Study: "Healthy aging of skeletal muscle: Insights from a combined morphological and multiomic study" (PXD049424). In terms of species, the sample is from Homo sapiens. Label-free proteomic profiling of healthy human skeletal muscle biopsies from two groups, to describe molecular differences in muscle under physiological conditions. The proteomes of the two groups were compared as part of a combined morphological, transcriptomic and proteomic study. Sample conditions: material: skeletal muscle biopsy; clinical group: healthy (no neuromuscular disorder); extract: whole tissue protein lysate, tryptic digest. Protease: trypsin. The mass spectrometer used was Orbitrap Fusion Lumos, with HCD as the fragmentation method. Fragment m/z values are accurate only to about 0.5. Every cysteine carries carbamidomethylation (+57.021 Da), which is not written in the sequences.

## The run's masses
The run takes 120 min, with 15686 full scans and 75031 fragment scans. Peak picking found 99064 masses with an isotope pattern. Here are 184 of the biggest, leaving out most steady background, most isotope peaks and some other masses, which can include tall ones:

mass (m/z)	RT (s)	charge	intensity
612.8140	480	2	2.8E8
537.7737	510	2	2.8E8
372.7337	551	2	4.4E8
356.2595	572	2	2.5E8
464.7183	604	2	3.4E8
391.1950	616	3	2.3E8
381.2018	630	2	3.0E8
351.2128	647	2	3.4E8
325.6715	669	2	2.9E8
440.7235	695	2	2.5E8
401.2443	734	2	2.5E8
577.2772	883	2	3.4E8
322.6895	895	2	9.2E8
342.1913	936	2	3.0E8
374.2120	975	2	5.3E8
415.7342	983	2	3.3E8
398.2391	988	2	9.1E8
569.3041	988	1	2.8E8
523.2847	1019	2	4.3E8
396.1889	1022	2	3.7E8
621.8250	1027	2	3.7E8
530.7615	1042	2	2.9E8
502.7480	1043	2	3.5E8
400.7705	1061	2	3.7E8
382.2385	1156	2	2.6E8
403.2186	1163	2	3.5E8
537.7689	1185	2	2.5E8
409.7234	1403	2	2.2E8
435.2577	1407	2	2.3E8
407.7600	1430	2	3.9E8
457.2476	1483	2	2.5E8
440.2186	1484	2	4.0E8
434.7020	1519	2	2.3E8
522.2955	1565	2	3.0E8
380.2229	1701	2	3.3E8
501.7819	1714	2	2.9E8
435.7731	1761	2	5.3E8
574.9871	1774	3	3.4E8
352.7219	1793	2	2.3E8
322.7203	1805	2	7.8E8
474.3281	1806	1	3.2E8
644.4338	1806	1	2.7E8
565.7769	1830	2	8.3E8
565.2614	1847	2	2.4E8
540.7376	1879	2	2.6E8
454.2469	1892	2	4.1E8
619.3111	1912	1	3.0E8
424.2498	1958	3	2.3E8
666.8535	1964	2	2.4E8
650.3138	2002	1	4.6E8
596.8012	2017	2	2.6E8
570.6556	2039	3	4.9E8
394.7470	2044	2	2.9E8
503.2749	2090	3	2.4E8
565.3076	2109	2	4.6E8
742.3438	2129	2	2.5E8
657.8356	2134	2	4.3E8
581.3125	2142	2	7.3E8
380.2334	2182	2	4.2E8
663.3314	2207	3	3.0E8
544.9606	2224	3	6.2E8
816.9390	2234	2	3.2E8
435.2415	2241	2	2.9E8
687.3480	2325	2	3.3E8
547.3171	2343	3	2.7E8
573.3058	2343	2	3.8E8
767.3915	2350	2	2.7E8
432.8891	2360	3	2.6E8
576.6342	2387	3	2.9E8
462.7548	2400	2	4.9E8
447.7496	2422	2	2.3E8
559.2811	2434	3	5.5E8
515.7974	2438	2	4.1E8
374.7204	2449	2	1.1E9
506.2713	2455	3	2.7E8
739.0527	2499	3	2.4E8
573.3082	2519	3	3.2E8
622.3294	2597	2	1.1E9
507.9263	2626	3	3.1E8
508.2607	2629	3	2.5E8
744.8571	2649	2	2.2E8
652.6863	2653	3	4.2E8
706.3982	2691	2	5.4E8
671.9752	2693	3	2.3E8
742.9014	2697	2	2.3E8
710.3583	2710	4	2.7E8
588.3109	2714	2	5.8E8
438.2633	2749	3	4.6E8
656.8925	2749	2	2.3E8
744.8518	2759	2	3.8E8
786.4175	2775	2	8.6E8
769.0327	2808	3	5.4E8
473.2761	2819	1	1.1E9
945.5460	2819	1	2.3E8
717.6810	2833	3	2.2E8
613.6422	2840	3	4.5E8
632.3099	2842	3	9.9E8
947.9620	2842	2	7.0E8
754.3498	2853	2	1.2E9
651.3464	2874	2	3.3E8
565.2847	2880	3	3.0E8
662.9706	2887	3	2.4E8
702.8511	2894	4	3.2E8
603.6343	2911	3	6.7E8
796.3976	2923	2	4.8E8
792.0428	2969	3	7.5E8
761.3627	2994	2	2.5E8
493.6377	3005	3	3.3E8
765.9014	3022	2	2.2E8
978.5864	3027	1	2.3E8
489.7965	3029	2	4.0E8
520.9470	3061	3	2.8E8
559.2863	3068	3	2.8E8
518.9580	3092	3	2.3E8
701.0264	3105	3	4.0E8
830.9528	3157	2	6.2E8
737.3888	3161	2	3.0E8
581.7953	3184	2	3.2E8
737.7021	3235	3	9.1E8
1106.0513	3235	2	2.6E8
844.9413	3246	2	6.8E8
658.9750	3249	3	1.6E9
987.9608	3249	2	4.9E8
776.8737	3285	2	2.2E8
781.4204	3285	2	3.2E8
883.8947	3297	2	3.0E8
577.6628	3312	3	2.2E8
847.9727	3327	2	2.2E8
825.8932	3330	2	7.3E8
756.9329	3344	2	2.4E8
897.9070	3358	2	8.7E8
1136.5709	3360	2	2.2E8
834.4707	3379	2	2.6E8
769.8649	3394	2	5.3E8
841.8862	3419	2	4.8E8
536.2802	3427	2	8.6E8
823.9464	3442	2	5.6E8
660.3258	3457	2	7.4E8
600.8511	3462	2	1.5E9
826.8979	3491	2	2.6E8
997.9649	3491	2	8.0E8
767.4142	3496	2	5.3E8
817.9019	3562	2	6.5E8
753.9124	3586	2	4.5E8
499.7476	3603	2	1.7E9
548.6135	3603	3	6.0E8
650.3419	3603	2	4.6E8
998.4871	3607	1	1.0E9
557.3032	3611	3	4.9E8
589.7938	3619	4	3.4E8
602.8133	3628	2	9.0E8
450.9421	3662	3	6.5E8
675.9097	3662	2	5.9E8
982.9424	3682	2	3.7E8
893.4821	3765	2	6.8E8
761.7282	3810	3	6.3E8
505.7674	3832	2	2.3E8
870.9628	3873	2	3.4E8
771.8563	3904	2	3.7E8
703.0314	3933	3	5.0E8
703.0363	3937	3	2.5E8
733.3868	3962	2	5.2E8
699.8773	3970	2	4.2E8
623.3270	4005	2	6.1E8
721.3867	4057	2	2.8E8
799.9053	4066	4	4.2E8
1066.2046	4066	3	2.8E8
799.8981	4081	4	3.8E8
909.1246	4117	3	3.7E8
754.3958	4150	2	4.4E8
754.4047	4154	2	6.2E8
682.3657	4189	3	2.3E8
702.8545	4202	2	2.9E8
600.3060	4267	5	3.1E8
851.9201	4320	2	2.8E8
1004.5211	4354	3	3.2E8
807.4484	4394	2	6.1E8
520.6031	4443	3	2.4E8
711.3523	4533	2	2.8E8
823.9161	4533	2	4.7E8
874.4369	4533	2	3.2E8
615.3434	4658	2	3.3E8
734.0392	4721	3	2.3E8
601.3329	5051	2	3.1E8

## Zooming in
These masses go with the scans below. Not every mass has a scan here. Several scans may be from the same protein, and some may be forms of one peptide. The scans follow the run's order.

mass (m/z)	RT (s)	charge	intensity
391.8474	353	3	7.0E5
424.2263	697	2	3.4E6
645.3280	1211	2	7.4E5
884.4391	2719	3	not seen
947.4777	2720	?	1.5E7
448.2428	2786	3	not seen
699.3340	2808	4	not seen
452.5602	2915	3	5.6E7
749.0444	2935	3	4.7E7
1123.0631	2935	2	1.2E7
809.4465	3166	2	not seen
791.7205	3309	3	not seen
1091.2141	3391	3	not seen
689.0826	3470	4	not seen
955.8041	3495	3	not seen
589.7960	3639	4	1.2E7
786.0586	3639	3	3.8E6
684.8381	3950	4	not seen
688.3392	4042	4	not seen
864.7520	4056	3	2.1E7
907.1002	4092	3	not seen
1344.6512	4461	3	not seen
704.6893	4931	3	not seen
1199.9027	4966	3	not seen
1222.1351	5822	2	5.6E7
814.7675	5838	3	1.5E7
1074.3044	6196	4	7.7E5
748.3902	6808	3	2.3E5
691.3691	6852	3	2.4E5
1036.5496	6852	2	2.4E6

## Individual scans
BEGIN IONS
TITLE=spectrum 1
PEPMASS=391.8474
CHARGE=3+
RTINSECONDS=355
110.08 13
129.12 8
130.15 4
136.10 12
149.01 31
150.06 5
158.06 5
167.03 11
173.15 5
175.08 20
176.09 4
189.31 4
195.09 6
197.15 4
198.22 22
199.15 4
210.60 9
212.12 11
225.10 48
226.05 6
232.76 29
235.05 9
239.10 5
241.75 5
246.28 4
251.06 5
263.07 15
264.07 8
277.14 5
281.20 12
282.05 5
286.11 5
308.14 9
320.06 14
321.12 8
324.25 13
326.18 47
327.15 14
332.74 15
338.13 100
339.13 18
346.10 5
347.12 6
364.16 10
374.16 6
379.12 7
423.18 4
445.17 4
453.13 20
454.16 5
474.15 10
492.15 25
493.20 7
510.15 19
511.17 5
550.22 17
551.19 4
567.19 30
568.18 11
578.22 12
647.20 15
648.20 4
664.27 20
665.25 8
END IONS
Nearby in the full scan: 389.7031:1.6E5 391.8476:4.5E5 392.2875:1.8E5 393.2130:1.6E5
Putative peptide: SHTPSPNDYR (0.99)
Fragment annotation: y1 = 175.08, y2 = 338.13, y3 = 453.13, y4 = 567.19, y5 = 664.27, y5++ = 332.74, b2 = 225.10, b3 = 326.18, b4 = 423.18, b4++ = 212.12, b5 = 510.15, y1-NH3 = 158.06, y4-NH3 = 550.22, y5-NH3 = 647.20, b3-H2O = 308.14, a2 = 197.15, imm. H = 110.08, imm. Y = 136.10, y3 isotope = 454.16, b5 isotope = 511.17, y4-NH3 isotope = 551.19, y4 isotope = 568.18, y5-NH3 isotope = 648.20, y5 isotope = 665.25

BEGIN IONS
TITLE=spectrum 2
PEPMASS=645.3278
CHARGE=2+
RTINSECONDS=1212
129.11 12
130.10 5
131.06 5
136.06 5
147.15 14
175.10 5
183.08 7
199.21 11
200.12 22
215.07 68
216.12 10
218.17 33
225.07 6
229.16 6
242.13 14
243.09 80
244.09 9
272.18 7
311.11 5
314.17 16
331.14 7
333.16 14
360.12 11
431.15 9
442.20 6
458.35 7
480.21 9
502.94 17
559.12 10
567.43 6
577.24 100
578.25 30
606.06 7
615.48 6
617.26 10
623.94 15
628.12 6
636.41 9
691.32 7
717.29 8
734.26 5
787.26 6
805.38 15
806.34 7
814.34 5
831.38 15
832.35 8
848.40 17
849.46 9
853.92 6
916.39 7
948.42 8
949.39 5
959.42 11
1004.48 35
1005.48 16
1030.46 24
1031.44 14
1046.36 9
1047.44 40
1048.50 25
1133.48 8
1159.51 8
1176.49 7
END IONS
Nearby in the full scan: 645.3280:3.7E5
Putative peptide: IEAQNR[+0.9840]PFDAK (0.90)
Fragment annotation: y1 = 147.15, y2 = 218.17, y3 = 333.16, y4 = 480.21, y5 = 577.24, y6 = 734.26, y7 = 848.40, y9 = 1047.44, y10 = 1176.49, b2 = 243.09, b3 = 314.17, b4 = 442.20, y1-H2O = 129.11, y2-H2O = 200.12, y6-NH3 = 717.29, y7-NH3 = 831.38, y8-NH3 = 959.42, y9-NH3 = 1030.46, y10-NH3 = 1159.51, b2-H2O = 225.07, a2 = 215.07, p-H2O++ = 636.41, y5 isotope = 578.25, y7-NH3 isotope = 832.35, y7 isotope = 849.46, y9-NH3 isotope = 1031.44, y9 isotope = 1048.50

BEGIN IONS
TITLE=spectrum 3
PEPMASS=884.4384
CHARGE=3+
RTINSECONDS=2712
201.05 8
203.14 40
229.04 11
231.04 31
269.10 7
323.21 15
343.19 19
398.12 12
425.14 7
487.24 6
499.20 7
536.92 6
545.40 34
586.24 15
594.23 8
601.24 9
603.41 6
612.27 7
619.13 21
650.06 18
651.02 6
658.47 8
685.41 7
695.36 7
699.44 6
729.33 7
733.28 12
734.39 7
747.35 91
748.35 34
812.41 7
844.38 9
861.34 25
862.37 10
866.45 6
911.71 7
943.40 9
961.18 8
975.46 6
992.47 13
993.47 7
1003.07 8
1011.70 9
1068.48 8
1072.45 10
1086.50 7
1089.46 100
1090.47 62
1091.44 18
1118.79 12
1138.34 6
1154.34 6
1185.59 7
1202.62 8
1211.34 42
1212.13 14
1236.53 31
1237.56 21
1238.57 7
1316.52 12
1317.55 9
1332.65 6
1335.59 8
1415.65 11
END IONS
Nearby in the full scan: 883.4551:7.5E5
Putative peptide: TEGGATLTVKDDQVFPMNPPKYDK (0.99)
Fragment annotation: y3 = 425.14, y6 = 747.35, y7 = 861.34, y8 = 992.47, y9 = 1089.46, y9++ = 545.40, y10 = 1236.53, y11 = 1335.59, y16++ = 961.18, y17++ = 1011.70, y18++ = 1068.48, y19++ = 1118.79, y22++ = 1211.34, b2 = 231.04, b13 = 1316.52, b14 = 1415.65, y6-H2O = 729.33, y7-NH3 = 844.38, y8-NH3 = 975.46, y9-NH3 = 1072.45, b5-H2O = 398.12, b6-H2O = 499.20, b7-H2O = 612.27, b9-H2O = 812.41, b14-H2O++ = 699.44, a2 = 203.14, b12-NH3++ or b12-H2O++ = 586.24, y6 isotope = 748.35, y7 isotope = 862.37, y8 isotope = 993.47, y9 isotope = 1090.47, y10 isotope = 1237.56

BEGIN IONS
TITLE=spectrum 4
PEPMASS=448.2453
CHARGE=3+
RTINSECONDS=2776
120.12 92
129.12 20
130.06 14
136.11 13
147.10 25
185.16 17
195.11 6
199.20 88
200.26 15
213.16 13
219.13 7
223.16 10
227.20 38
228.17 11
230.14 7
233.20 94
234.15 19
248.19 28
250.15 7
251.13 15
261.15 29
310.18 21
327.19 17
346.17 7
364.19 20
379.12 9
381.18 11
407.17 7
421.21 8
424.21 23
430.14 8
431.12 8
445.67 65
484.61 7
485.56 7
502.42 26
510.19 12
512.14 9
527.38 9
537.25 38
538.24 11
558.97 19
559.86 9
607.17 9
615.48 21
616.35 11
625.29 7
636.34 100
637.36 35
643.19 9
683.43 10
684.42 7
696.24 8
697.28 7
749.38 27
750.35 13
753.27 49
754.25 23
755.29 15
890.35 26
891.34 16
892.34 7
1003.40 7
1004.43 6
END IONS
Putative peptide: LLLLHGADMMTK (0.99)
Fragment annotation: y1 = 147.10, y2 = 248.19, y3 = 379.12, y4 = 510.19, y5 = 625.29, y6 = 696.24, y7 = 753.27, y8 = 890.35, y8++ = 445.67, y9 = 1003.40, y9++ = 502.42, y10++ = 558.97, y11++ = 615.48, b2 = 227.20, y1-H2O = 129.12, y2-H2O = 230.14, a2 = 199.20, y7 isotope = 754.25, y8 isotope = 891.34

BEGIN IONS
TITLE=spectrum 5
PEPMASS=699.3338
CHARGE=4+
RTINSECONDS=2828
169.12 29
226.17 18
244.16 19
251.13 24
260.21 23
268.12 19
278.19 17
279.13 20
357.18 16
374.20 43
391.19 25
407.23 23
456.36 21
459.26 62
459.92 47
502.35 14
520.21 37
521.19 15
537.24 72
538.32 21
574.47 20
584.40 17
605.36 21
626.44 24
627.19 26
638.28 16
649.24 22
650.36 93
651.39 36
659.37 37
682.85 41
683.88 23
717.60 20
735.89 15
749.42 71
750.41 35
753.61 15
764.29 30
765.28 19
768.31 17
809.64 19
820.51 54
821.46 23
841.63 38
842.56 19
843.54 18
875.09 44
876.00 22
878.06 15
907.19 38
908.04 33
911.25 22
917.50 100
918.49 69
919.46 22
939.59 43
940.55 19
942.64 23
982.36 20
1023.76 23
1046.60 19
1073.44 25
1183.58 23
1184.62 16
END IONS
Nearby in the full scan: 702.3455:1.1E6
Putative peptide: YDKIEDM[+15.9949]AMM[+15.9949]THLHEPAVLYNLK (0.85); else YDKIEDM[+15.9949]AM[+15.9949]MTHLHEPAVLYNLK (0.10)
Fragment annotation under the best match: y2 = 260.21, y3 = 374.20, y4 = 537.24, y5 = 650.36, y6 = 749.42, y7 = 820.51, y8 = 917.50, y8++ = 459.26, y9 = 1046.60, y10 = 1183.58, y12++ = 717.60, y14++ = 841.63, y15++ = 907.19, y16++ = 942.64, b2 = 279.13, b3 = 407.23, b4 = 520.21, b5 = 649.24, b6 = 764.29, b7 = 911.25, b7++ = 456.36, b8 = 982.36, b14++ = 875.09, b15++ = 939.59, b17+++ = 682.85, y3-NH3 = 357.18, a2 = 251.13, y18++ or b18++ = 1073.44, b4 isotope = 521.19, y4 isotope = 538.32, y5 isotope = 651.39, y6 isotope = 750.41, b6 isotope = 765.28, y7 isotope = 821.46, y8 isotope = 918.49, y10 isotope = 1184.62

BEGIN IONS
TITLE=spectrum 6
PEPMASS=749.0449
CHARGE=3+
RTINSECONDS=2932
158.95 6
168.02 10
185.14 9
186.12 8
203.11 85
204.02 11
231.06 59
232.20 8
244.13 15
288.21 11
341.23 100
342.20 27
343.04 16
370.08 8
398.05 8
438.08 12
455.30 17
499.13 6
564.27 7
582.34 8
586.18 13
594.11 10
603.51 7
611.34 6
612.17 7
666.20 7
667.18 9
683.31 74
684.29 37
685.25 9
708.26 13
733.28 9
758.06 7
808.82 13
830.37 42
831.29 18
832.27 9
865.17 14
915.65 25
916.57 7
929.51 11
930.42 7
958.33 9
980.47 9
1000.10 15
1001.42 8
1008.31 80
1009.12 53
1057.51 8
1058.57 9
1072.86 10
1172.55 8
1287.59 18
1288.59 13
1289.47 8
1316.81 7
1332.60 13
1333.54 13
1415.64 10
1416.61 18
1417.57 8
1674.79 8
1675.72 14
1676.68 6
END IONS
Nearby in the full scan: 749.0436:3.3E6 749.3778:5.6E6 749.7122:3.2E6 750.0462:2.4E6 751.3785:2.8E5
Compared with scan 3, this peptide measures about 406.18 Da lighter. Shared peaks include scan 3's b2. Moved by the same mass: that scan's y6 to 341.23 (y3 here), y7 to 455.30 (y4 here), y8 to 586.18 (y5 here), y9 to 683.31 (y6 here), y11 to 929.51 (y8 here).
Putative peptide: TEGGATLTVKDDQVFPMNPPK (0.99)
Fragment annotation: y2 = 244.13, y3 = 341.23, y4 = 455.30, y5 = 586.18, y6 = 683.31, y8 = 929.51, y9 = 1057.51, y10 = 1172.55, y11 = 1287.59, y13++ = 758.06, y14++ = 808.82, y15++ = 865.17, y16++ = 915.65, y19++ = 1008.31, y20++ = 1072.86, b2 = 231.06, b3 = 288.21, b19++ = 1001.42, y6-NH3 = 666.20, b5-H2O = 398.05, b6-H2O = 499.13, b7-H2O = 612.17, a2 = 203.11, y12++ or b14++ = 708.26, y7 or b9 = 830.37, y12 or b14 = 1415.64, y6 isotope = 684.29, y8 isotope = 930.42, y11 isotope = 1288.59

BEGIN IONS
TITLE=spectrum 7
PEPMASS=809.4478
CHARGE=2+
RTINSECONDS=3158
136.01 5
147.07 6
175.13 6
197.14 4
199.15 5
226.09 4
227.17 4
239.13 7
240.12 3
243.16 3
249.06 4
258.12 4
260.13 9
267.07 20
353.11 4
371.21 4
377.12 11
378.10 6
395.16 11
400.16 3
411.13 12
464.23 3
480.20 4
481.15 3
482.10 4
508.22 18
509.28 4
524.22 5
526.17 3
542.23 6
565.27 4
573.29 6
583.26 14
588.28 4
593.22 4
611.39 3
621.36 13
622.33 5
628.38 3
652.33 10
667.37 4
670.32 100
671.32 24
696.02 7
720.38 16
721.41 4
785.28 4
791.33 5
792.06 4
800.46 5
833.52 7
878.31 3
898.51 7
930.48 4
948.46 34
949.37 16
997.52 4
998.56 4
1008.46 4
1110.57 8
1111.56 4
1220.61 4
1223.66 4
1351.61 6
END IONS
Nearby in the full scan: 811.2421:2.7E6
Putative peptide: HEQILVLDPPTDLK (0.99)
Fragment annotation: y1 = 147.07, y2 = 260.13, y5 = 573.29, y6 = 670.32, y7 = 785.28, y8 = 898.51, y9 = 997.52, y10 = 1110.57, y11 = 1223.66, b2 = 267.07, b3 = 395.16, b4 = 508.22, b5 = 621.36, b6 = 720.38, b7 = 833.52, b8 = 948.46, y2-NH3 = 243.16, y6-H2O = 652.33, b2-H2O = 249.06, b3-H2O = 377.12, b8-H2O = 930.48, a2 = 239.13, a4 = 480.20, a5 = 593.22, p-H2O++ = 800.46, b4 isotope = 509.28, b5 isotope = 622.33, y6 isotope = 671.32, b6 isotope = 721.41, b8 isotope = 949.37, y10 isotope = 1111.56

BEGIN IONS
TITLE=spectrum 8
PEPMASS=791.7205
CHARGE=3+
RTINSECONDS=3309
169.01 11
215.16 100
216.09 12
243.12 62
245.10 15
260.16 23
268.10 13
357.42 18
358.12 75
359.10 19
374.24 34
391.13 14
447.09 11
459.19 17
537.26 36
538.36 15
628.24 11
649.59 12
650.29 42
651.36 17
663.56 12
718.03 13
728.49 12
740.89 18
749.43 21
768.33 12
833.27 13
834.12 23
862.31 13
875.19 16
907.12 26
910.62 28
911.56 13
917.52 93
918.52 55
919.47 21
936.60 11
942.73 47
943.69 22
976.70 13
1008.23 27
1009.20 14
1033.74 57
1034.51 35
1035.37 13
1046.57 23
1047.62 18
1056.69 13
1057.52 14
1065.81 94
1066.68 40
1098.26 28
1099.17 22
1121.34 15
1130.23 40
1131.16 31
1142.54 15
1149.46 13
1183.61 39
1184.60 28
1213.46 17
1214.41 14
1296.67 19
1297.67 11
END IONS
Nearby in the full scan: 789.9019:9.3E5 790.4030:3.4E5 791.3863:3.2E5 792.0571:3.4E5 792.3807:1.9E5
Putative peptide: IEDMAM[+15.9949]MTHLHEPAVLYNLK isolated at M+1 (0.90)
Fragment annotation: y2 = 260.16, y3 = 374.24, y4 = 537.26, y5 = 650.29, y6 = 749.43, y8 = 917.52, y9 = 1046.57, y10 = 1183.61, y11 = 1296.67, y14++ = 833.27, y15++ = 907.12, y16++ = 942.73, y17++ = 1008.23, y18++ = 1065.81, y19++ = 1130.23, b2 = 243.12, b3 = 358.12, b12++ = 728.49, b15++ = 862.31, a2 = 215.16, b3 isotope = 359.10, y4 isotope = 538.36, y5 isotope = 651.36, y9 isotope = 1047.62, y10 isotope = 1184.60, y11 isotope = 1297.67

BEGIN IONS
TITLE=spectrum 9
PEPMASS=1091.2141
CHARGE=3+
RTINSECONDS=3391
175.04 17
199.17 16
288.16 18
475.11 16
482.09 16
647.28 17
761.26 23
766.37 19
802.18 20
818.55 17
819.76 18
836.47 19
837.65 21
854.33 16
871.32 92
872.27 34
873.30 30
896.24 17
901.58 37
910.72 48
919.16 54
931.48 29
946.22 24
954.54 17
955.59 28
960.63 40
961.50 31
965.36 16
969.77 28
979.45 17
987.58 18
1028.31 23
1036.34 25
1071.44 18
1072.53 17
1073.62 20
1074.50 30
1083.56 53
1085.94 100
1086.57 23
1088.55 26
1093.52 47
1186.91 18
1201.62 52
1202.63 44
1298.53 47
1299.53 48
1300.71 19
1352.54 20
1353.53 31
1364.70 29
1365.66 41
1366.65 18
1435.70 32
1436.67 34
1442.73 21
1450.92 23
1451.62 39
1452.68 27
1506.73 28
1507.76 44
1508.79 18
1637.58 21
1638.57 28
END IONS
Putative peptide: QREEQAEPDGTEVAD[-18.0106]KAAYLQSLNSADLLK (0.25); else QREEQAEPDGT[-18.0106]EVADKAAYLQSLNSADLLK (0.05)
Fragment annotation under the best match: y9 = 960.63, y10 = 1088.55, y11 = 1201.62, y12 = 1364.70, y13 = 1435.70, y14 = 1506.73, y26++ = 1365.66, y26+++ = 910.72, b7 = 871.32, b15 = 1637.58, b15++ = 819.76, b17++ = 919.16, b18++ = 954.54, b19++ = 1036.34, y10-NH3 = 1071.44, b7-NH3 = 854.33, b12-H2O = 1352.54, b12-NH3 = 1353.53, b13-H2O = 1451.62, b9 or b20-H2O++ = 1083.56, b7 isotope = 872.27, y9 isotope = 961.50, y11 isotope = 1202.63, y13 isotope = 1436.67, b13-H2O isotope = 1452.68

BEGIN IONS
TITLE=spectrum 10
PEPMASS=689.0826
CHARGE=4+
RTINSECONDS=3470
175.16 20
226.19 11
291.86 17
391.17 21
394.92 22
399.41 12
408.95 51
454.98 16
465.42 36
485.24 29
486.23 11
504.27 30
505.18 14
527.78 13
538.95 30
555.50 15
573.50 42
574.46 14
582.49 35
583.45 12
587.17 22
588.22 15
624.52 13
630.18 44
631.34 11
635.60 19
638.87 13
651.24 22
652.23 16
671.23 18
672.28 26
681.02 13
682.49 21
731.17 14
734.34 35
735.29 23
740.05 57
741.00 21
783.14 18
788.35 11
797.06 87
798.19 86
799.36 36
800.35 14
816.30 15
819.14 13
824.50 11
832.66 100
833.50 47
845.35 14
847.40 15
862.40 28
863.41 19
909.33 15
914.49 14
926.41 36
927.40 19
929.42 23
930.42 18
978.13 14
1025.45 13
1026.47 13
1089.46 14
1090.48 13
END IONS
Putative peptide: RQEAPPHIFSISDNAYQFM[+15.9949]LTDR isolated at M+1 (0.40); else RQEAPPHIFSISDN[+0.9840]AYQFM[+15.9949]LTDR (0.35); else RQEAPPHIFSISDNAYQ[+0.9840]FM[+15.9949]LTDR (0.05)
Fragment annotation under the best match: y1 = 175.16, y3 = 391.17, y4 = 504.27, y5 = 651.24, y7 = 926.41, y8 = 1089.46, b4 = 485.24, b5++ = 291.86, b7 = 816.30, b7++ = 408.95, b8 = 929.42, b8++ = 465.42, b9++ = 538.95, b10++ = 582.49, b11++ = 638.87, b12++ = 682.49, b13++ = 740.05, b14++ = 797.06, b15++ = 832.66, b17++ = 978.13, y7 isotope = 927.40

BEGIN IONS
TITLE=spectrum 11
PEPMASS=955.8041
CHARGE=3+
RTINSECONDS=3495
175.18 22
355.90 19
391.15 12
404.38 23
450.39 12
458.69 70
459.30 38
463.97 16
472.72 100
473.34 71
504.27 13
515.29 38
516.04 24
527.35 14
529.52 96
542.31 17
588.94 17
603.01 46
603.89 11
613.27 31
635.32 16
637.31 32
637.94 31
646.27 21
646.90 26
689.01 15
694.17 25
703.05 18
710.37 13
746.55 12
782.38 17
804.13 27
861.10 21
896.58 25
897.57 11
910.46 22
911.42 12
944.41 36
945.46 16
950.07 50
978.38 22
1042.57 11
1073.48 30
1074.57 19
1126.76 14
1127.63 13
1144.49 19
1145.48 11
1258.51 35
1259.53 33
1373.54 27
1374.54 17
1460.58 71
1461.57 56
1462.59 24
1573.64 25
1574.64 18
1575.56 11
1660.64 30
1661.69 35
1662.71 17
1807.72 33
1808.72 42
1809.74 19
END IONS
Putative peptide: KRQEAPPHIFSISDN[+0.9840]AYQFMLTDR (0.50); else KRQEAPPHIFSISDNAYQ[+0.9840]FMLTDR (0.45)
Fragment annotation under the best match: y1 = 175.18, y3 = 391.15, y4 = 504.27, y5 = 635.32, y6 = 782.38, y7 = 910.46, y8 = 1073.48, y9 = 1144.49, y10 = 1259.53, y11 = 1374.54, y14 = 1661.69, y15 = 1808.72, b4 = 542.31, b5 = 613.27, b6 = 710.37, b6++ = 355.90, b7++ = 404.38, b8 = 944.41, b8++ = 472.72, b9++ = 529.52, b10++ = 603.01, b11++ = 646.27, b12++ = 703.05, b13++ = 746.55, b14++ = 804.13, b17++ = 978.38, b18++ = 1042.57, y22+++ or b15++ = 861.10, p-H2O+++ = 950.07, y7 isotope = 911.42, b8 isotope = 945.46, y8 isotope = 1074.57, y9 isotope = 1145.48, y14 isotope = 1662.71, y15 isotope = 1809.74

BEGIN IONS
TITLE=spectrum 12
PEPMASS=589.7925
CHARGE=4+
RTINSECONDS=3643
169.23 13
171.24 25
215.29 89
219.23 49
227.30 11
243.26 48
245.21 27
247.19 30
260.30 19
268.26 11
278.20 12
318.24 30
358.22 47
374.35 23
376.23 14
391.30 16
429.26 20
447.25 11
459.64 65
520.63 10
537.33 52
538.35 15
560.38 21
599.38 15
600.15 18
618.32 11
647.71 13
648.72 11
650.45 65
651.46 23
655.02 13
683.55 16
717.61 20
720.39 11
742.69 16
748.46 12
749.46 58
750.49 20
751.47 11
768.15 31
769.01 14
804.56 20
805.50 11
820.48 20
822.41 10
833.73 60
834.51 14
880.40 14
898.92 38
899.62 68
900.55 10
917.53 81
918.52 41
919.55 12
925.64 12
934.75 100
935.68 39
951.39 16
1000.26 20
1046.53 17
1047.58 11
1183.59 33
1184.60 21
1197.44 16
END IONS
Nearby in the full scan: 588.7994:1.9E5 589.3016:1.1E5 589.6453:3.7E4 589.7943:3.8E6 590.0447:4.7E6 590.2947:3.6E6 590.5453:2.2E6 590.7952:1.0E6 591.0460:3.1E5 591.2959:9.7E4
Relative to scan 5, the neutral mass is about 438.17 Da lighter. Shared peaks include scan 5's y5, y6, y7, y8, y8++, y9, y10 and y12++. Shifted by that mass, divided by the ion's charge: scan 5's b15++ to 720.39 (b12++ here).
Putative peptide: IEDMAMMTHLHEPAVLYNLK (0.99)
Fragment annotation: y2 = 260.30, y3 = 374.35, y4 = 537.33, y5 = 650.45, y6 = 749.46, y7 = 820.48, y8 = 917.53, y8++ = 459.64, y9 = 1046.53, y10 = 1183.59, y12++ = 717.61, y13++ = 768.15, y14++ = 833.73, y15++ = 898.92, y16++ = 934.75, y17++ = 1000.26, b2 = 243.26, b3 = 358.22, b5 = 560.38, b7 = 822.41, b12++ = 720.39, b14++ = 804.56, a2 = 215.29, y4 isotope = 538.35, y5 isotope = 651.46, y6 isotope = 750.49, y8 isotope = 918.52, y9 isotope = 1047.58, y10 isotope = 1184.60

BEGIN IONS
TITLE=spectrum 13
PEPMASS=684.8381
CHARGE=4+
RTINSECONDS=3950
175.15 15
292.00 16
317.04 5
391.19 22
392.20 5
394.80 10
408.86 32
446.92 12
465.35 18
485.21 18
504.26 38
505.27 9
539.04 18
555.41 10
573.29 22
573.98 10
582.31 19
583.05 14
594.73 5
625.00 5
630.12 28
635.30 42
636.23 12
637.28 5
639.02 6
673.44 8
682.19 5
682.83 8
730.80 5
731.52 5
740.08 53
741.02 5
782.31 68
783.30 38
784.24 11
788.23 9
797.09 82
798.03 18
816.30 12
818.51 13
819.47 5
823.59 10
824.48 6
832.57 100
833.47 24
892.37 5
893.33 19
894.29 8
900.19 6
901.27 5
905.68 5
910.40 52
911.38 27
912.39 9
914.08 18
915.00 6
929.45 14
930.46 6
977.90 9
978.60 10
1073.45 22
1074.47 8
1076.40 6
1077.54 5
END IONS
Putative peptide: RQEAPPHIFSISDNAYQFMLTDR (0.99)
Fragment annotation: y1 = 175.15, y3 = 391.19, y4 = 504.26, y5 = 635.30, y6 = 782.31, y7 = 910.40, y8 = 1073.45, b4 = 485.21, b5 = 582.31, b7 = 816.30, b7++ = 408.86, b8 = 929.45, b8++ = 465.35, b9 = 1076.40, b9++ = 539.04, b11++ = 639.02, b12++ = 682.83, b13++ = 740.08, b14++ = 797.09, b15++ = 832.57, b15+++ = 555.41, b16++ = 914.08, b17++ = 977.90, y7-H2O = 892.37, y7-NH3 = 893.33, b12-H2O++ = 673.44, b15-H2O++ = 823.59, y3 isotope = 392.20, y4 isotope = 505.27, y5 isotope = 636.23, y6 isotope = 783.30, y7-NH3 isotope = 894.29, y7 isotope = 911.38, b8 isotope = 930.46, y8 isotope = 1074.47

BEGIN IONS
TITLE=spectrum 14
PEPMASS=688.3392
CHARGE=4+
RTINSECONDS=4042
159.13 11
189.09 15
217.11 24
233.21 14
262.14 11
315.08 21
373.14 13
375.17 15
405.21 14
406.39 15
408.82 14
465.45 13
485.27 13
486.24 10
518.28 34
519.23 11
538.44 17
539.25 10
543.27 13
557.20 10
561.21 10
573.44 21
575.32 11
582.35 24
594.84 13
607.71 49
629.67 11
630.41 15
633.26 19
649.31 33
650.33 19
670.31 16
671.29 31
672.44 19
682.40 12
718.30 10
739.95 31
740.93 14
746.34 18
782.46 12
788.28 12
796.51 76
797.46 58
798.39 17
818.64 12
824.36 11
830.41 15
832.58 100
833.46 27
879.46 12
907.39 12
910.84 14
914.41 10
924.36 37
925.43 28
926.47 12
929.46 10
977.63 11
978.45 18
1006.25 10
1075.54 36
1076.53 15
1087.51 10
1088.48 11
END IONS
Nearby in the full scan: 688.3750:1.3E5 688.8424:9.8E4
Relative to scan 13, the neutral mass is about 14.00 Da heavier. Recurring here: that scan's b4, b7++, b8, b8++, b12++, b13++, b15++ and b16++. Shifted by that mass: scan 13's y1 to 189.09, y3 to 405.21, y4 to 518.28, y5 to 649.31, y6 to 796.51.
Putative peptide: RQEAPPHIFSISDNAYQFMLTDR[+14.0157] (0.85)
Fragment annotation: y1 = 189.09, y3 = 405.21, y4 = 518.28, y5 = 649.31, y6 = 796.51, y7 = 924.36, y8 = 1087.51, b4 = 485.27, b7++ = 408.82, b8 = 929.46, b8++ = 465.45, b12++ = 682.40, b13++ = 739.95, b15++ = 832.58, b16++ = 914.41, b17++ = 978.45, y7-NH3 = 907.39, b5 or b10++ = 582.35, y4 isotope = 519.23

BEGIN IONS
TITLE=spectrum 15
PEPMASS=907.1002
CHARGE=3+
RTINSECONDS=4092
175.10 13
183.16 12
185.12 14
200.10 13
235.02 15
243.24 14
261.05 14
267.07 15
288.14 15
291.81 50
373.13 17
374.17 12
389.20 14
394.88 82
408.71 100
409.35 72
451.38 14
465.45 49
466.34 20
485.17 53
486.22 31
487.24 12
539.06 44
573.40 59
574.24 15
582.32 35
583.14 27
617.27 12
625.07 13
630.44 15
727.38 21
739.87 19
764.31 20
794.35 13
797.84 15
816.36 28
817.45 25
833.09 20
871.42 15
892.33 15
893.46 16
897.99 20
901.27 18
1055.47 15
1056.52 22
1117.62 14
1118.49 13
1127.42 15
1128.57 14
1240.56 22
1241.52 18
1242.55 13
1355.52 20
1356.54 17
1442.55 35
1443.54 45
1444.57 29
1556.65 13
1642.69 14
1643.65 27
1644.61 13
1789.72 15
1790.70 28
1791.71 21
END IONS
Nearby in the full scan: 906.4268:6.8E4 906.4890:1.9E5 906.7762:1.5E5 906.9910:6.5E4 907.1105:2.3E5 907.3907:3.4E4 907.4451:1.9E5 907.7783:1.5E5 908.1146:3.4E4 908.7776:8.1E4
Relative to scan 13, this peptide measures about 17.04 Da lighter. Recurring here: that scan's b4, b7, b7++, b8++, b9++, b13++ and y1. Shifted by that mass: that scan's y7 to 893.46, y8 to 1056.52.
Putative peptide: RQEAPPHIFSISDNAYQ[-17.0265]FMLTDR (0.60)
Fragment annotation: y1 = 175.10, y7 = 893.46, y8 = 1056.52, y9 = 1127.42, y10 = 1241.52, y12 = 1443.54, y13 = 1556.65, y14 = 1643.65, y15 = 1790.70, b4 = 485.17, b4++ = 243.24, b5++ = 291.81, b7 = 816.36, b7++ = 408.71, b8++ = 465.45, b9++ = 539.06, b13++ = 739.87, y3-H2O = 373.13, y5-H2O = 617.27, y6-H2O = 764.31, b2-H2O = 267.07, b5 or b10++ = 582.32, p-H2O+++ = 901.27, y10 isotope = 1242.55, y12 isotope = 1444.57, y14 isotope = 1644.61, y15 isotope = 1791.71

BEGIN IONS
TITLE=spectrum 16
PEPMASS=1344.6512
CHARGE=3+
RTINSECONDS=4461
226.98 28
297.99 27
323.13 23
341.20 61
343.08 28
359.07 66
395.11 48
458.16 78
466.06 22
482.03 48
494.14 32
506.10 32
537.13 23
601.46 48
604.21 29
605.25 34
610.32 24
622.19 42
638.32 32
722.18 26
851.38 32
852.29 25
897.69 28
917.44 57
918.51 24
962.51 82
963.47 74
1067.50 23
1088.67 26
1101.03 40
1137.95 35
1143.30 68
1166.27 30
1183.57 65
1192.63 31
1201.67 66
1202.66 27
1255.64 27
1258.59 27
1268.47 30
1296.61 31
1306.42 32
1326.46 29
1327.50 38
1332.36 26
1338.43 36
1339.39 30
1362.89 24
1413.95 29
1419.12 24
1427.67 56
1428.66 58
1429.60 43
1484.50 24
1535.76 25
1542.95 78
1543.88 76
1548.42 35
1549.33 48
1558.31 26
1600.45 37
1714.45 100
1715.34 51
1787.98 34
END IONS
Against scan 12, this peptide measures about 1675.79 Da heavier. Shared peaks include scan 12's y4, y8 and y10. Moved by the same mass, divided by the ion's charge: scan 12's b12++ to 1558.31 (b26++ here).
Putative peptide: DDQVFPMN[+0.9840]PPKYDKIEDMAMMTHLHEPAVLYNLK (0.65); else DDQVFPMNPPKYDKIEDMAMMTHLHEPAVLYNLK isolated at M+1 (0.10)
Fragment annotation under the best match: y4 = 537.13, y8 = 917.44, y10 = 1183.57, y11 = 1296.61, y26++ = 1542.95, y27++ = 1600.45, y27+++ = 1067.50, y29++ = 1714.45, y29+++ = 1143.30, y30++ = 1787.98, y30+++ = 1192.63, y33+++ = 1306.42, b3 = 359.07, b4 = 458.16, b5 = 605.25, b13 = 1548.42, b26++ = 1558.31, b30+++ = 1166.27, b32+++ = 1258.59, b26-H2O++ = 1549.33, y8 isotope = 918.51

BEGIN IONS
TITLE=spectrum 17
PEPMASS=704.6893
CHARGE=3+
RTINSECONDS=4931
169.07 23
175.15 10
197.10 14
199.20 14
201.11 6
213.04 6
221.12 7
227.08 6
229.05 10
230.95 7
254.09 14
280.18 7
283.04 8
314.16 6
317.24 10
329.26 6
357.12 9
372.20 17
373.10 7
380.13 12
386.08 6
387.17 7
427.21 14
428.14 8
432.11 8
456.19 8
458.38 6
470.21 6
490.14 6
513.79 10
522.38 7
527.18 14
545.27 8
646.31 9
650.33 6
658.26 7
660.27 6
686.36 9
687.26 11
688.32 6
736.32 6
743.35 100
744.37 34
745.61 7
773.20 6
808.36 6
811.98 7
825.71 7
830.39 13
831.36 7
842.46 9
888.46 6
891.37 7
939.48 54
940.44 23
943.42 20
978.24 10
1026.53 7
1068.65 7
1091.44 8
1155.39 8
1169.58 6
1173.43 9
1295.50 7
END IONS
Putative peptide: GPVMAAMGDLTEPVPTLDLGK (0.90)
Fragment annotation: y3 = 317.24, y4 = 432.11, y5 = 545.27, y6 = 646.31, y7 = 743.35, y7++ = 372.20, y8 = 842.46, y9 = 939.48, y9++ = 470.21, y10 = 1068.65, y11 = 1169.58, b3 = 254.09, b5 = 456.19, b6 = 527.18, b7 = 658.26, b9 = 830.39, b10 = 943.42, b12 = 1173.43, b11-H2O++ = 513.79, a4 = 357.12, a8 = 687.26, y7 isotope = 744.37, b9 isotope = 831.36, y9 isotope = 940.44

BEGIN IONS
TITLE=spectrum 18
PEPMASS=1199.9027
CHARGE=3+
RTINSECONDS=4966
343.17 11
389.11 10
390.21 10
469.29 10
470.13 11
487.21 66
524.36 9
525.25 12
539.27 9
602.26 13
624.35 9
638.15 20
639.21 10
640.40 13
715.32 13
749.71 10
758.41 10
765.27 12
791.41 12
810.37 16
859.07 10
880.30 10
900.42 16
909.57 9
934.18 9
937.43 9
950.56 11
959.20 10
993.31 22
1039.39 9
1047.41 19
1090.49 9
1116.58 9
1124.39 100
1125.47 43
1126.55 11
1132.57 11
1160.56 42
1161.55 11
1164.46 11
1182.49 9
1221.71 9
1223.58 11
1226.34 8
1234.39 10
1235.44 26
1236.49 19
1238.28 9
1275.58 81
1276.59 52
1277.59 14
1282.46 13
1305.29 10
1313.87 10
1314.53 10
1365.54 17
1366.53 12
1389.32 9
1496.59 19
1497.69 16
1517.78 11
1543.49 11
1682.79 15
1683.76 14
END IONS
Putative peptide: YCVRPNSGIIDPGSTVTVSVM[+15.9949]LQ[-17.0265]PFDYDPNEK (0.65)
Fragment annotation: y3 = 390.21, y4 = 487.21, y5 = 602.26, y6 = 765.27, y7 = 880.30, y9 = 1124.39, y10 = 1235.44, b9 = 1047.41, b9++ = 524.36, b10 = 1160.56, b11 = 1275.58, b13++ = 715.32, b16++ = 859.07, b17++ = 909.57, b18++ = 959.20, b17-H2O++ = 900.42, b21-H2O++ = 1116.58, a10 = 1132.57, b10 isotope = 1161.55, y10 isotope = 1236.49, b11 isotope = 1276.59

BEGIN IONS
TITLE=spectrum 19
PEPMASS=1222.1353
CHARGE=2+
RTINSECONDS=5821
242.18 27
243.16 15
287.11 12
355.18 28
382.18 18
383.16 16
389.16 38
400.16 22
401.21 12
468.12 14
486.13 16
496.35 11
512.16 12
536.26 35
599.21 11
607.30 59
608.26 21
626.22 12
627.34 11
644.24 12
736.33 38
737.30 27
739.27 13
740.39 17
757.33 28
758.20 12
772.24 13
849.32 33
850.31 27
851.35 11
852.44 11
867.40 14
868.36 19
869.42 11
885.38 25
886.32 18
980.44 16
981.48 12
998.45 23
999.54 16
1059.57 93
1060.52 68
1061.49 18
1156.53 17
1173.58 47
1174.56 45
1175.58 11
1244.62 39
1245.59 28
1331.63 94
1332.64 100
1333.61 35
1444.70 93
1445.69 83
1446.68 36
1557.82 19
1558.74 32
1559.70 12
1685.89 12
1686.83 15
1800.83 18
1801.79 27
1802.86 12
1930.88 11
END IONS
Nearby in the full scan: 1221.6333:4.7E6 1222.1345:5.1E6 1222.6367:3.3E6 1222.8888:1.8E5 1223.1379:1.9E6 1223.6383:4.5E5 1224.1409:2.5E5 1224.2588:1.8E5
Putative peptide: IQGTLEDQIISAN[+0.9840]PLLEAFGNAK (0.65); else IQGTLEDQ[+0.9840]IISANPLLEAFGNAK (0.15)
Fragment annotation under the best match: y4 = 389.16, y5 = 536.26, y6 = 607.30, y7 = 736.33, y8 = 849.32, y10 = 1059.57, y11 = 1174.56, y12 = 1245.59, y13 = 1332.64, y14 = 1445.69, y15 = 1558.74, y16 = 1686.83, y17 = 1801.79, y18 = 1930.88, b2 = 242.18, b4 = 400.16, b7 = 757.33, b8 = 885.38, b9 = 998.45, b4-H2O = 382.18, b5-NH3 = 496.35, b7-H2O = 739.27, b7-NH3 = 740.39, b8-H2O = 867.40, b8-NH3 = 868.36, b9-H2O = 980.44, y11-H2O or y22-H2O++ = 1156.53, y6 isotope = 608.26, b7 isotope = 758.20, b8-NH3 isotope = 869.42, b9 isotope = 999.54, y10 isotope = 1060.52, y11 isotope = 1175.58, y13 isotope = 1333.61, y14 isotope = 1446.68, y15 isotope = 1559.70, y17 isotope = 1802.86

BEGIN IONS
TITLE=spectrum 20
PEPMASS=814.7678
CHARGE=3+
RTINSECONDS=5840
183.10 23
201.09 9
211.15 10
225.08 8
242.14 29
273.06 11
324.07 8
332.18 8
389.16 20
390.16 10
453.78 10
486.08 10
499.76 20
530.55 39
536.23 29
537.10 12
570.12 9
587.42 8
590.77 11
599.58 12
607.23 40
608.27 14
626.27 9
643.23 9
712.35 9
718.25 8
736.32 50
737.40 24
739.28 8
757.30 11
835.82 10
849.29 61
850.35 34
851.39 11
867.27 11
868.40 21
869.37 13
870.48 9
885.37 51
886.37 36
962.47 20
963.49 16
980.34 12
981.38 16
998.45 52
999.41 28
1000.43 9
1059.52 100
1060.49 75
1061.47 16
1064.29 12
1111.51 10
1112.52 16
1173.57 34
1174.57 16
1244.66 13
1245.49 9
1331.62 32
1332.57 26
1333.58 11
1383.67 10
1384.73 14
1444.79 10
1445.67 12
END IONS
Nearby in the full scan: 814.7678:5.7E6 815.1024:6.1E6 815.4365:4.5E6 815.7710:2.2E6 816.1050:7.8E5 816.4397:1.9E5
Putative peptide: IQGTLEDQIISANPLLEAFGNAK (0.99)
Fragment annotation: y3 = 332.18, y4 = 389.16, y5 = 536.23, y6 = 607.23, y7 = 736.32, y8 = 849.29, y9 = 962.47, y10 = 1059.52, y10++ = 530.55, y11 = 1173.57, y11++ = 587.42, y12 = 1244.66, y13 = 1331.62, y14 = 1444.79, b2 = 242.14, b7 = 757.30, b8 = 885.37, b9 = 998.45, b10 = 1111.51, b13 = 1383.67, y2-NH3 = 201.09, y7-H2O = 718.25, b2-NH3 = 225.08, b7-H2O = 739.28, b8-H2O = 867.27, b8-NH3 = 868.40, b9-NH3 = 981.38, b11-H2O++ = 590.77, b12-H2O++ = 626.27, y5 isotope = 537.10, y6 isotope = 608.27, y7 isotope = 737.40, y8 isotope = 850.35, b8-NH3 isotope = 869.37, b8 isotope = 886.37, y9 isotope = 963.49, b9 isotope = 999.41, y10 isotope = 1060.49, y11 isotope = 1174.57, y12 isotope = 1245.49, y13 isotope = 1332.57

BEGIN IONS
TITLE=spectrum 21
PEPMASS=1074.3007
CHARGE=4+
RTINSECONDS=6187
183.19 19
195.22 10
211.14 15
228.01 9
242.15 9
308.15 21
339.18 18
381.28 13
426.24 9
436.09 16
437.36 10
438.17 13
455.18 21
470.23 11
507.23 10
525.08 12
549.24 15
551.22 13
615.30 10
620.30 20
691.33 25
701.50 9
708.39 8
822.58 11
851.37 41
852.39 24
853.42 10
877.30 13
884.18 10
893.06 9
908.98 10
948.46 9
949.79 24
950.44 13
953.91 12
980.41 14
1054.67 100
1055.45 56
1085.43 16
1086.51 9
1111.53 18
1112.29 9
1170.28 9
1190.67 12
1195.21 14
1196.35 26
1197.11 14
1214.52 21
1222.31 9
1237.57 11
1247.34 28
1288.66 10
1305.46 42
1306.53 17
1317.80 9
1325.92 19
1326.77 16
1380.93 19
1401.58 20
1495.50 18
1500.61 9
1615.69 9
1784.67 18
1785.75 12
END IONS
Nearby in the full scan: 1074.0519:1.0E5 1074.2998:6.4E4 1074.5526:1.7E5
Putative peptide: GHLQIAACPNQDPLQGTTGLIPLLGIDVWEHAYYLQYK isolated at M+1 (0.30)
Fragment annotation: y3 = 438.17, y4 = 551.22, y6 = 877.30, y8 = 1085.43, y9 = 1214.52, y14 = 1784.67, y14++ = 893.06, y17++ = 1054.67, y20++ = 1196.35, y23++ = 1325.92, b3 = 308.15, b4 = 436.09, b5 = 549.24, b6 = 620.30, b7 = 691.33, b8 = 851.37, b8++ = 426.24, b12 = 1305.46, b15++ = 822.58, b19++ = 980.41, y21-H2O++ = 1237.57, y7 or b9 = 948.46, b8 isotope = 852.39, y8 isotope = 1086.51, b12 isotope = 1306.53, y14 isotope = 1785.75

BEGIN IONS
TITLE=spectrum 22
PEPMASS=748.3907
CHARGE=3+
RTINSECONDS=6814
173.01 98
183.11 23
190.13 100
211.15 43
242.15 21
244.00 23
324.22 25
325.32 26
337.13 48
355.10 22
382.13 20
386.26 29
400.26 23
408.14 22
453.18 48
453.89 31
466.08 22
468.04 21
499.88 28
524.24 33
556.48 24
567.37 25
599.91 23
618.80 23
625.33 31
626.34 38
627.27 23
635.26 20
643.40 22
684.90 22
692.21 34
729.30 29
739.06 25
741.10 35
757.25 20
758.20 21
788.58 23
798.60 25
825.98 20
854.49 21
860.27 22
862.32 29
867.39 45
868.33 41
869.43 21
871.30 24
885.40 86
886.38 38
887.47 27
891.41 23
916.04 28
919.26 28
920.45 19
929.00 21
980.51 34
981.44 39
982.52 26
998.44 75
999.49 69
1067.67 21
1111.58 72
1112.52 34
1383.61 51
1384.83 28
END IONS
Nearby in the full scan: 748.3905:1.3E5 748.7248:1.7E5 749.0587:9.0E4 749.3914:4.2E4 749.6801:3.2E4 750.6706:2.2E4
Relative to scan 20, this peptide measures about 199.13 Da lighter. The peaks in common include scan 20's b2, b7, b8, b9, b10 and b13. Moved by the same mass: scan 20's y4 to 190.13 (y2 here), y5 to 337.13 (y3 here), y6 to 408.14 (y4 here).
Putative peptide: IQGTLEDQIISANPLLEAFGN (0.99)
Fragment annotation: y2 = 190.13, y3 = 337.13, y4 = 408.14, b2 = 242.15, b4 = 400.26, b7 = 757.25, b8 = 885.40, b9 = 998.44, b9++ = 499.88, b10 = 1111.58, b10++ = 556.48, b11++ = 599.91, b12++ = 635.26, b13 = 1383.61, b13++ = 692.21, b14++ = 741.10, y2-NH3 = 173.01, b4-H2O = 382.13, b6-NH3 = 625.33, b8-H2O = 867.39, b9-H2O = 980.51, b9-NH3 = 981.44, b12-H2O++ = 626.34, b15-H2O++ = 788.58, b8 isotope = 886.38, b9-NH3 isotope = 982.52, b10 isotope = 1112.52

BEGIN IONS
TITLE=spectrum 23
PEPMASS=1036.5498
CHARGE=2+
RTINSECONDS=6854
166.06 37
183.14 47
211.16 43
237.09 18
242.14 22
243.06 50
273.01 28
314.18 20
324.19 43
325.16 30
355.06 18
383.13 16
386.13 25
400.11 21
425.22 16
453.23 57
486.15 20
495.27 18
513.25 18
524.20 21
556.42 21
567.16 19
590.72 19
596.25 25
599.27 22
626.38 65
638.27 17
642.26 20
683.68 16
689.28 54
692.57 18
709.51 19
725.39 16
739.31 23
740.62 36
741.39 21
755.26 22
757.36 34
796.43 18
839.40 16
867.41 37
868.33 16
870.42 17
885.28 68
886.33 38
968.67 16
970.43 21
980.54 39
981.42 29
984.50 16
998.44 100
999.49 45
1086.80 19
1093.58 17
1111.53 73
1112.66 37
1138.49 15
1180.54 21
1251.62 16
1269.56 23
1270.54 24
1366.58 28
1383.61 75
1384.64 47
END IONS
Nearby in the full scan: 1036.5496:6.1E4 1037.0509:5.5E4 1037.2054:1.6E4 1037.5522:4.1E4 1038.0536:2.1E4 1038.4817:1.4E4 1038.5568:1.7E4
Against scan 22, this peptide measures about 171.07 Da lighter. Shared peaks include scan 22's b2, b4, b7, b8, b9, b10 and b13. Shifted by that mass: scan 22's y3 to 166.06 (y1 here), y4 to 237.09 (y2 here).
Putative peptide: IQGTLEDQIISANPLLEAF (0.98)
Fragment annotation: y1 = 166.06, y2 = 237.09, y6 = 689.28, b2 = 242.14, b4 = 400.11, b5 = 513.25, b6 = 642.26, b7 = 757.36, b8 = 885.28, b9 = 998.44, b10 = 1111.53, b12 = 1269.56, b13 = 1383.61, b4-NH3 = 383.13, b5-H2O = 495.27, b7-H2O = 739.31, b8-H2O = 867.41, b9-H2O = 980.54, b10-H2O = 1093.58, b11-H2O = 1180.54, b12-H2O = 1251.62, b13-NH3 = 1366.58, a9 = 970.43, b8 isotope = 886.33, b9 isotope = 999.49, b10 isotope = 1112.66, b13 isotope = 1384.64

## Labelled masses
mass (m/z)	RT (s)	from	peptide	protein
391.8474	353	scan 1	SHTPSPNDYR	MYOZ3
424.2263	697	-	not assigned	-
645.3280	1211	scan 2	IEAQNR[+0.9840]PFDAK	MYH2
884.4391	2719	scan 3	TEGGATLTVKDDQVFPMNPPKYDK	MYH2
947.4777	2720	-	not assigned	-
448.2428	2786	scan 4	LLLLHGADMMTK	ANKRD2
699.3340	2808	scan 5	YDKIEDM[+15.9949]AMM[+15.9949]THLHEPAVLYNLK (site uncertain)	MYH2 (or a close relative)
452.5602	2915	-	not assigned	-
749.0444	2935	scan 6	TEGGATLTVKDDQVFPMNPPK	MYH2
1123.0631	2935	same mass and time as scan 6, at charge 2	TEGGATLTVKDDQVFPMNPPK	MYH2
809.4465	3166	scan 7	HEQILVLDPPTDLK	VAPA
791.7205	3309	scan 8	IEDMAM[+15.9949]MTHLHEPAVLYNLK isolated at M+1	MYH2 (or a close relative)
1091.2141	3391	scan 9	QREEQAEPDGTEVAD[-18.0106]KAAYLQSLNSADLLK (only a guess)	MYH2 (or a close relative), if the peptide is right
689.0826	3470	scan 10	RQEAPPHIFSISDNAYQFM[+15.9949]LTDR isolated at M+1 (modification uncertain)	MYH2 (or a close relative)
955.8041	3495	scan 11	KRQEAPPHIFSISDN[+0.9840]AYQFMLTDR (site uncertain)	MYH2 (or a close relative)
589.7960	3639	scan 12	IEDMAMMTHLHEPAVLYNLK	MYH2 (or a close relative)
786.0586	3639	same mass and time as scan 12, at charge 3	IEDMAMMTHLHEPAVLYNLK	MYH2 (or a close relative)
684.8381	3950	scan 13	RQEAPPHIFSISDNAYQFMLTDR	MYH2 (or a close relative)
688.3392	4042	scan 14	RQEAPPHIFSISDNAYQFMLTDR[+14.0157]	MYH2 (or a close relative)
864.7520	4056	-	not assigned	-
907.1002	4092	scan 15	RQEAPPHIFSISDNAYQ[-17.0265]FMLTDR (uncertain)	MYH2 (or a close relative), if the peptide is right
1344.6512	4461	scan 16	DDQVFPMN[+0.9840]PPKYDKIEDMAMMTHLHEPAVLYNLK (uncertain)	MYH2 (or a close relative), if the peptide is right
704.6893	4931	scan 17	GPVMAAMGDLTEPVPTLDLGK	MYOZ3
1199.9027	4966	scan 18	YCVRPNSGIIDPGSTVTVSVM[+15.9949]LQ[-17.0265]PFDYDPNEK (uncertain)	VAPA, if the peptide is right
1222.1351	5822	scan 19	IQGTLEDQIISAN[+0.9840]PLLEAFGNAK (uncertain)	MYH2, if the peptide is right
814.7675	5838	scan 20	IQGTLEDQIISANPLLEAFGNAK	MYH2
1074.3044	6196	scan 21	GHLQIAACPNQDPLQGTTGLIPLLGIDVWEHAYYLQYK isolated at M+1 (only a guess)	SOD2, if the peptide is right
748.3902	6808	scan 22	IQGTLEDQIISANPLLEAFGN	MYH2
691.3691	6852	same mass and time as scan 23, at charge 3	IQGTLEDQIISANPLLEAF	MYH2
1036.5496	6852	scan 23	IQGTLEDQIISANPLLEAF	MYH2

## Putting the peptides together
- Scans 1 and 17: 2 peptides of Myozenin-3 (MYOZ3, Q8TDC0). These scans cover residues 8-28 and 183-192 of its 251 residues.
- Scans 2, 3, 5, 6, 8, 10, 11, 12, 13, 14, 20, 22 and 23: 10 peptides of Myosin-2 (MYH2, Q9UKX2). These scans cover residues 25-35, 64-107, 147-170 and 215-237 of its 1941 residues. 4 of the peptides could also come from a close relative. Scans 9, 15, 16 and 19 may belong here too.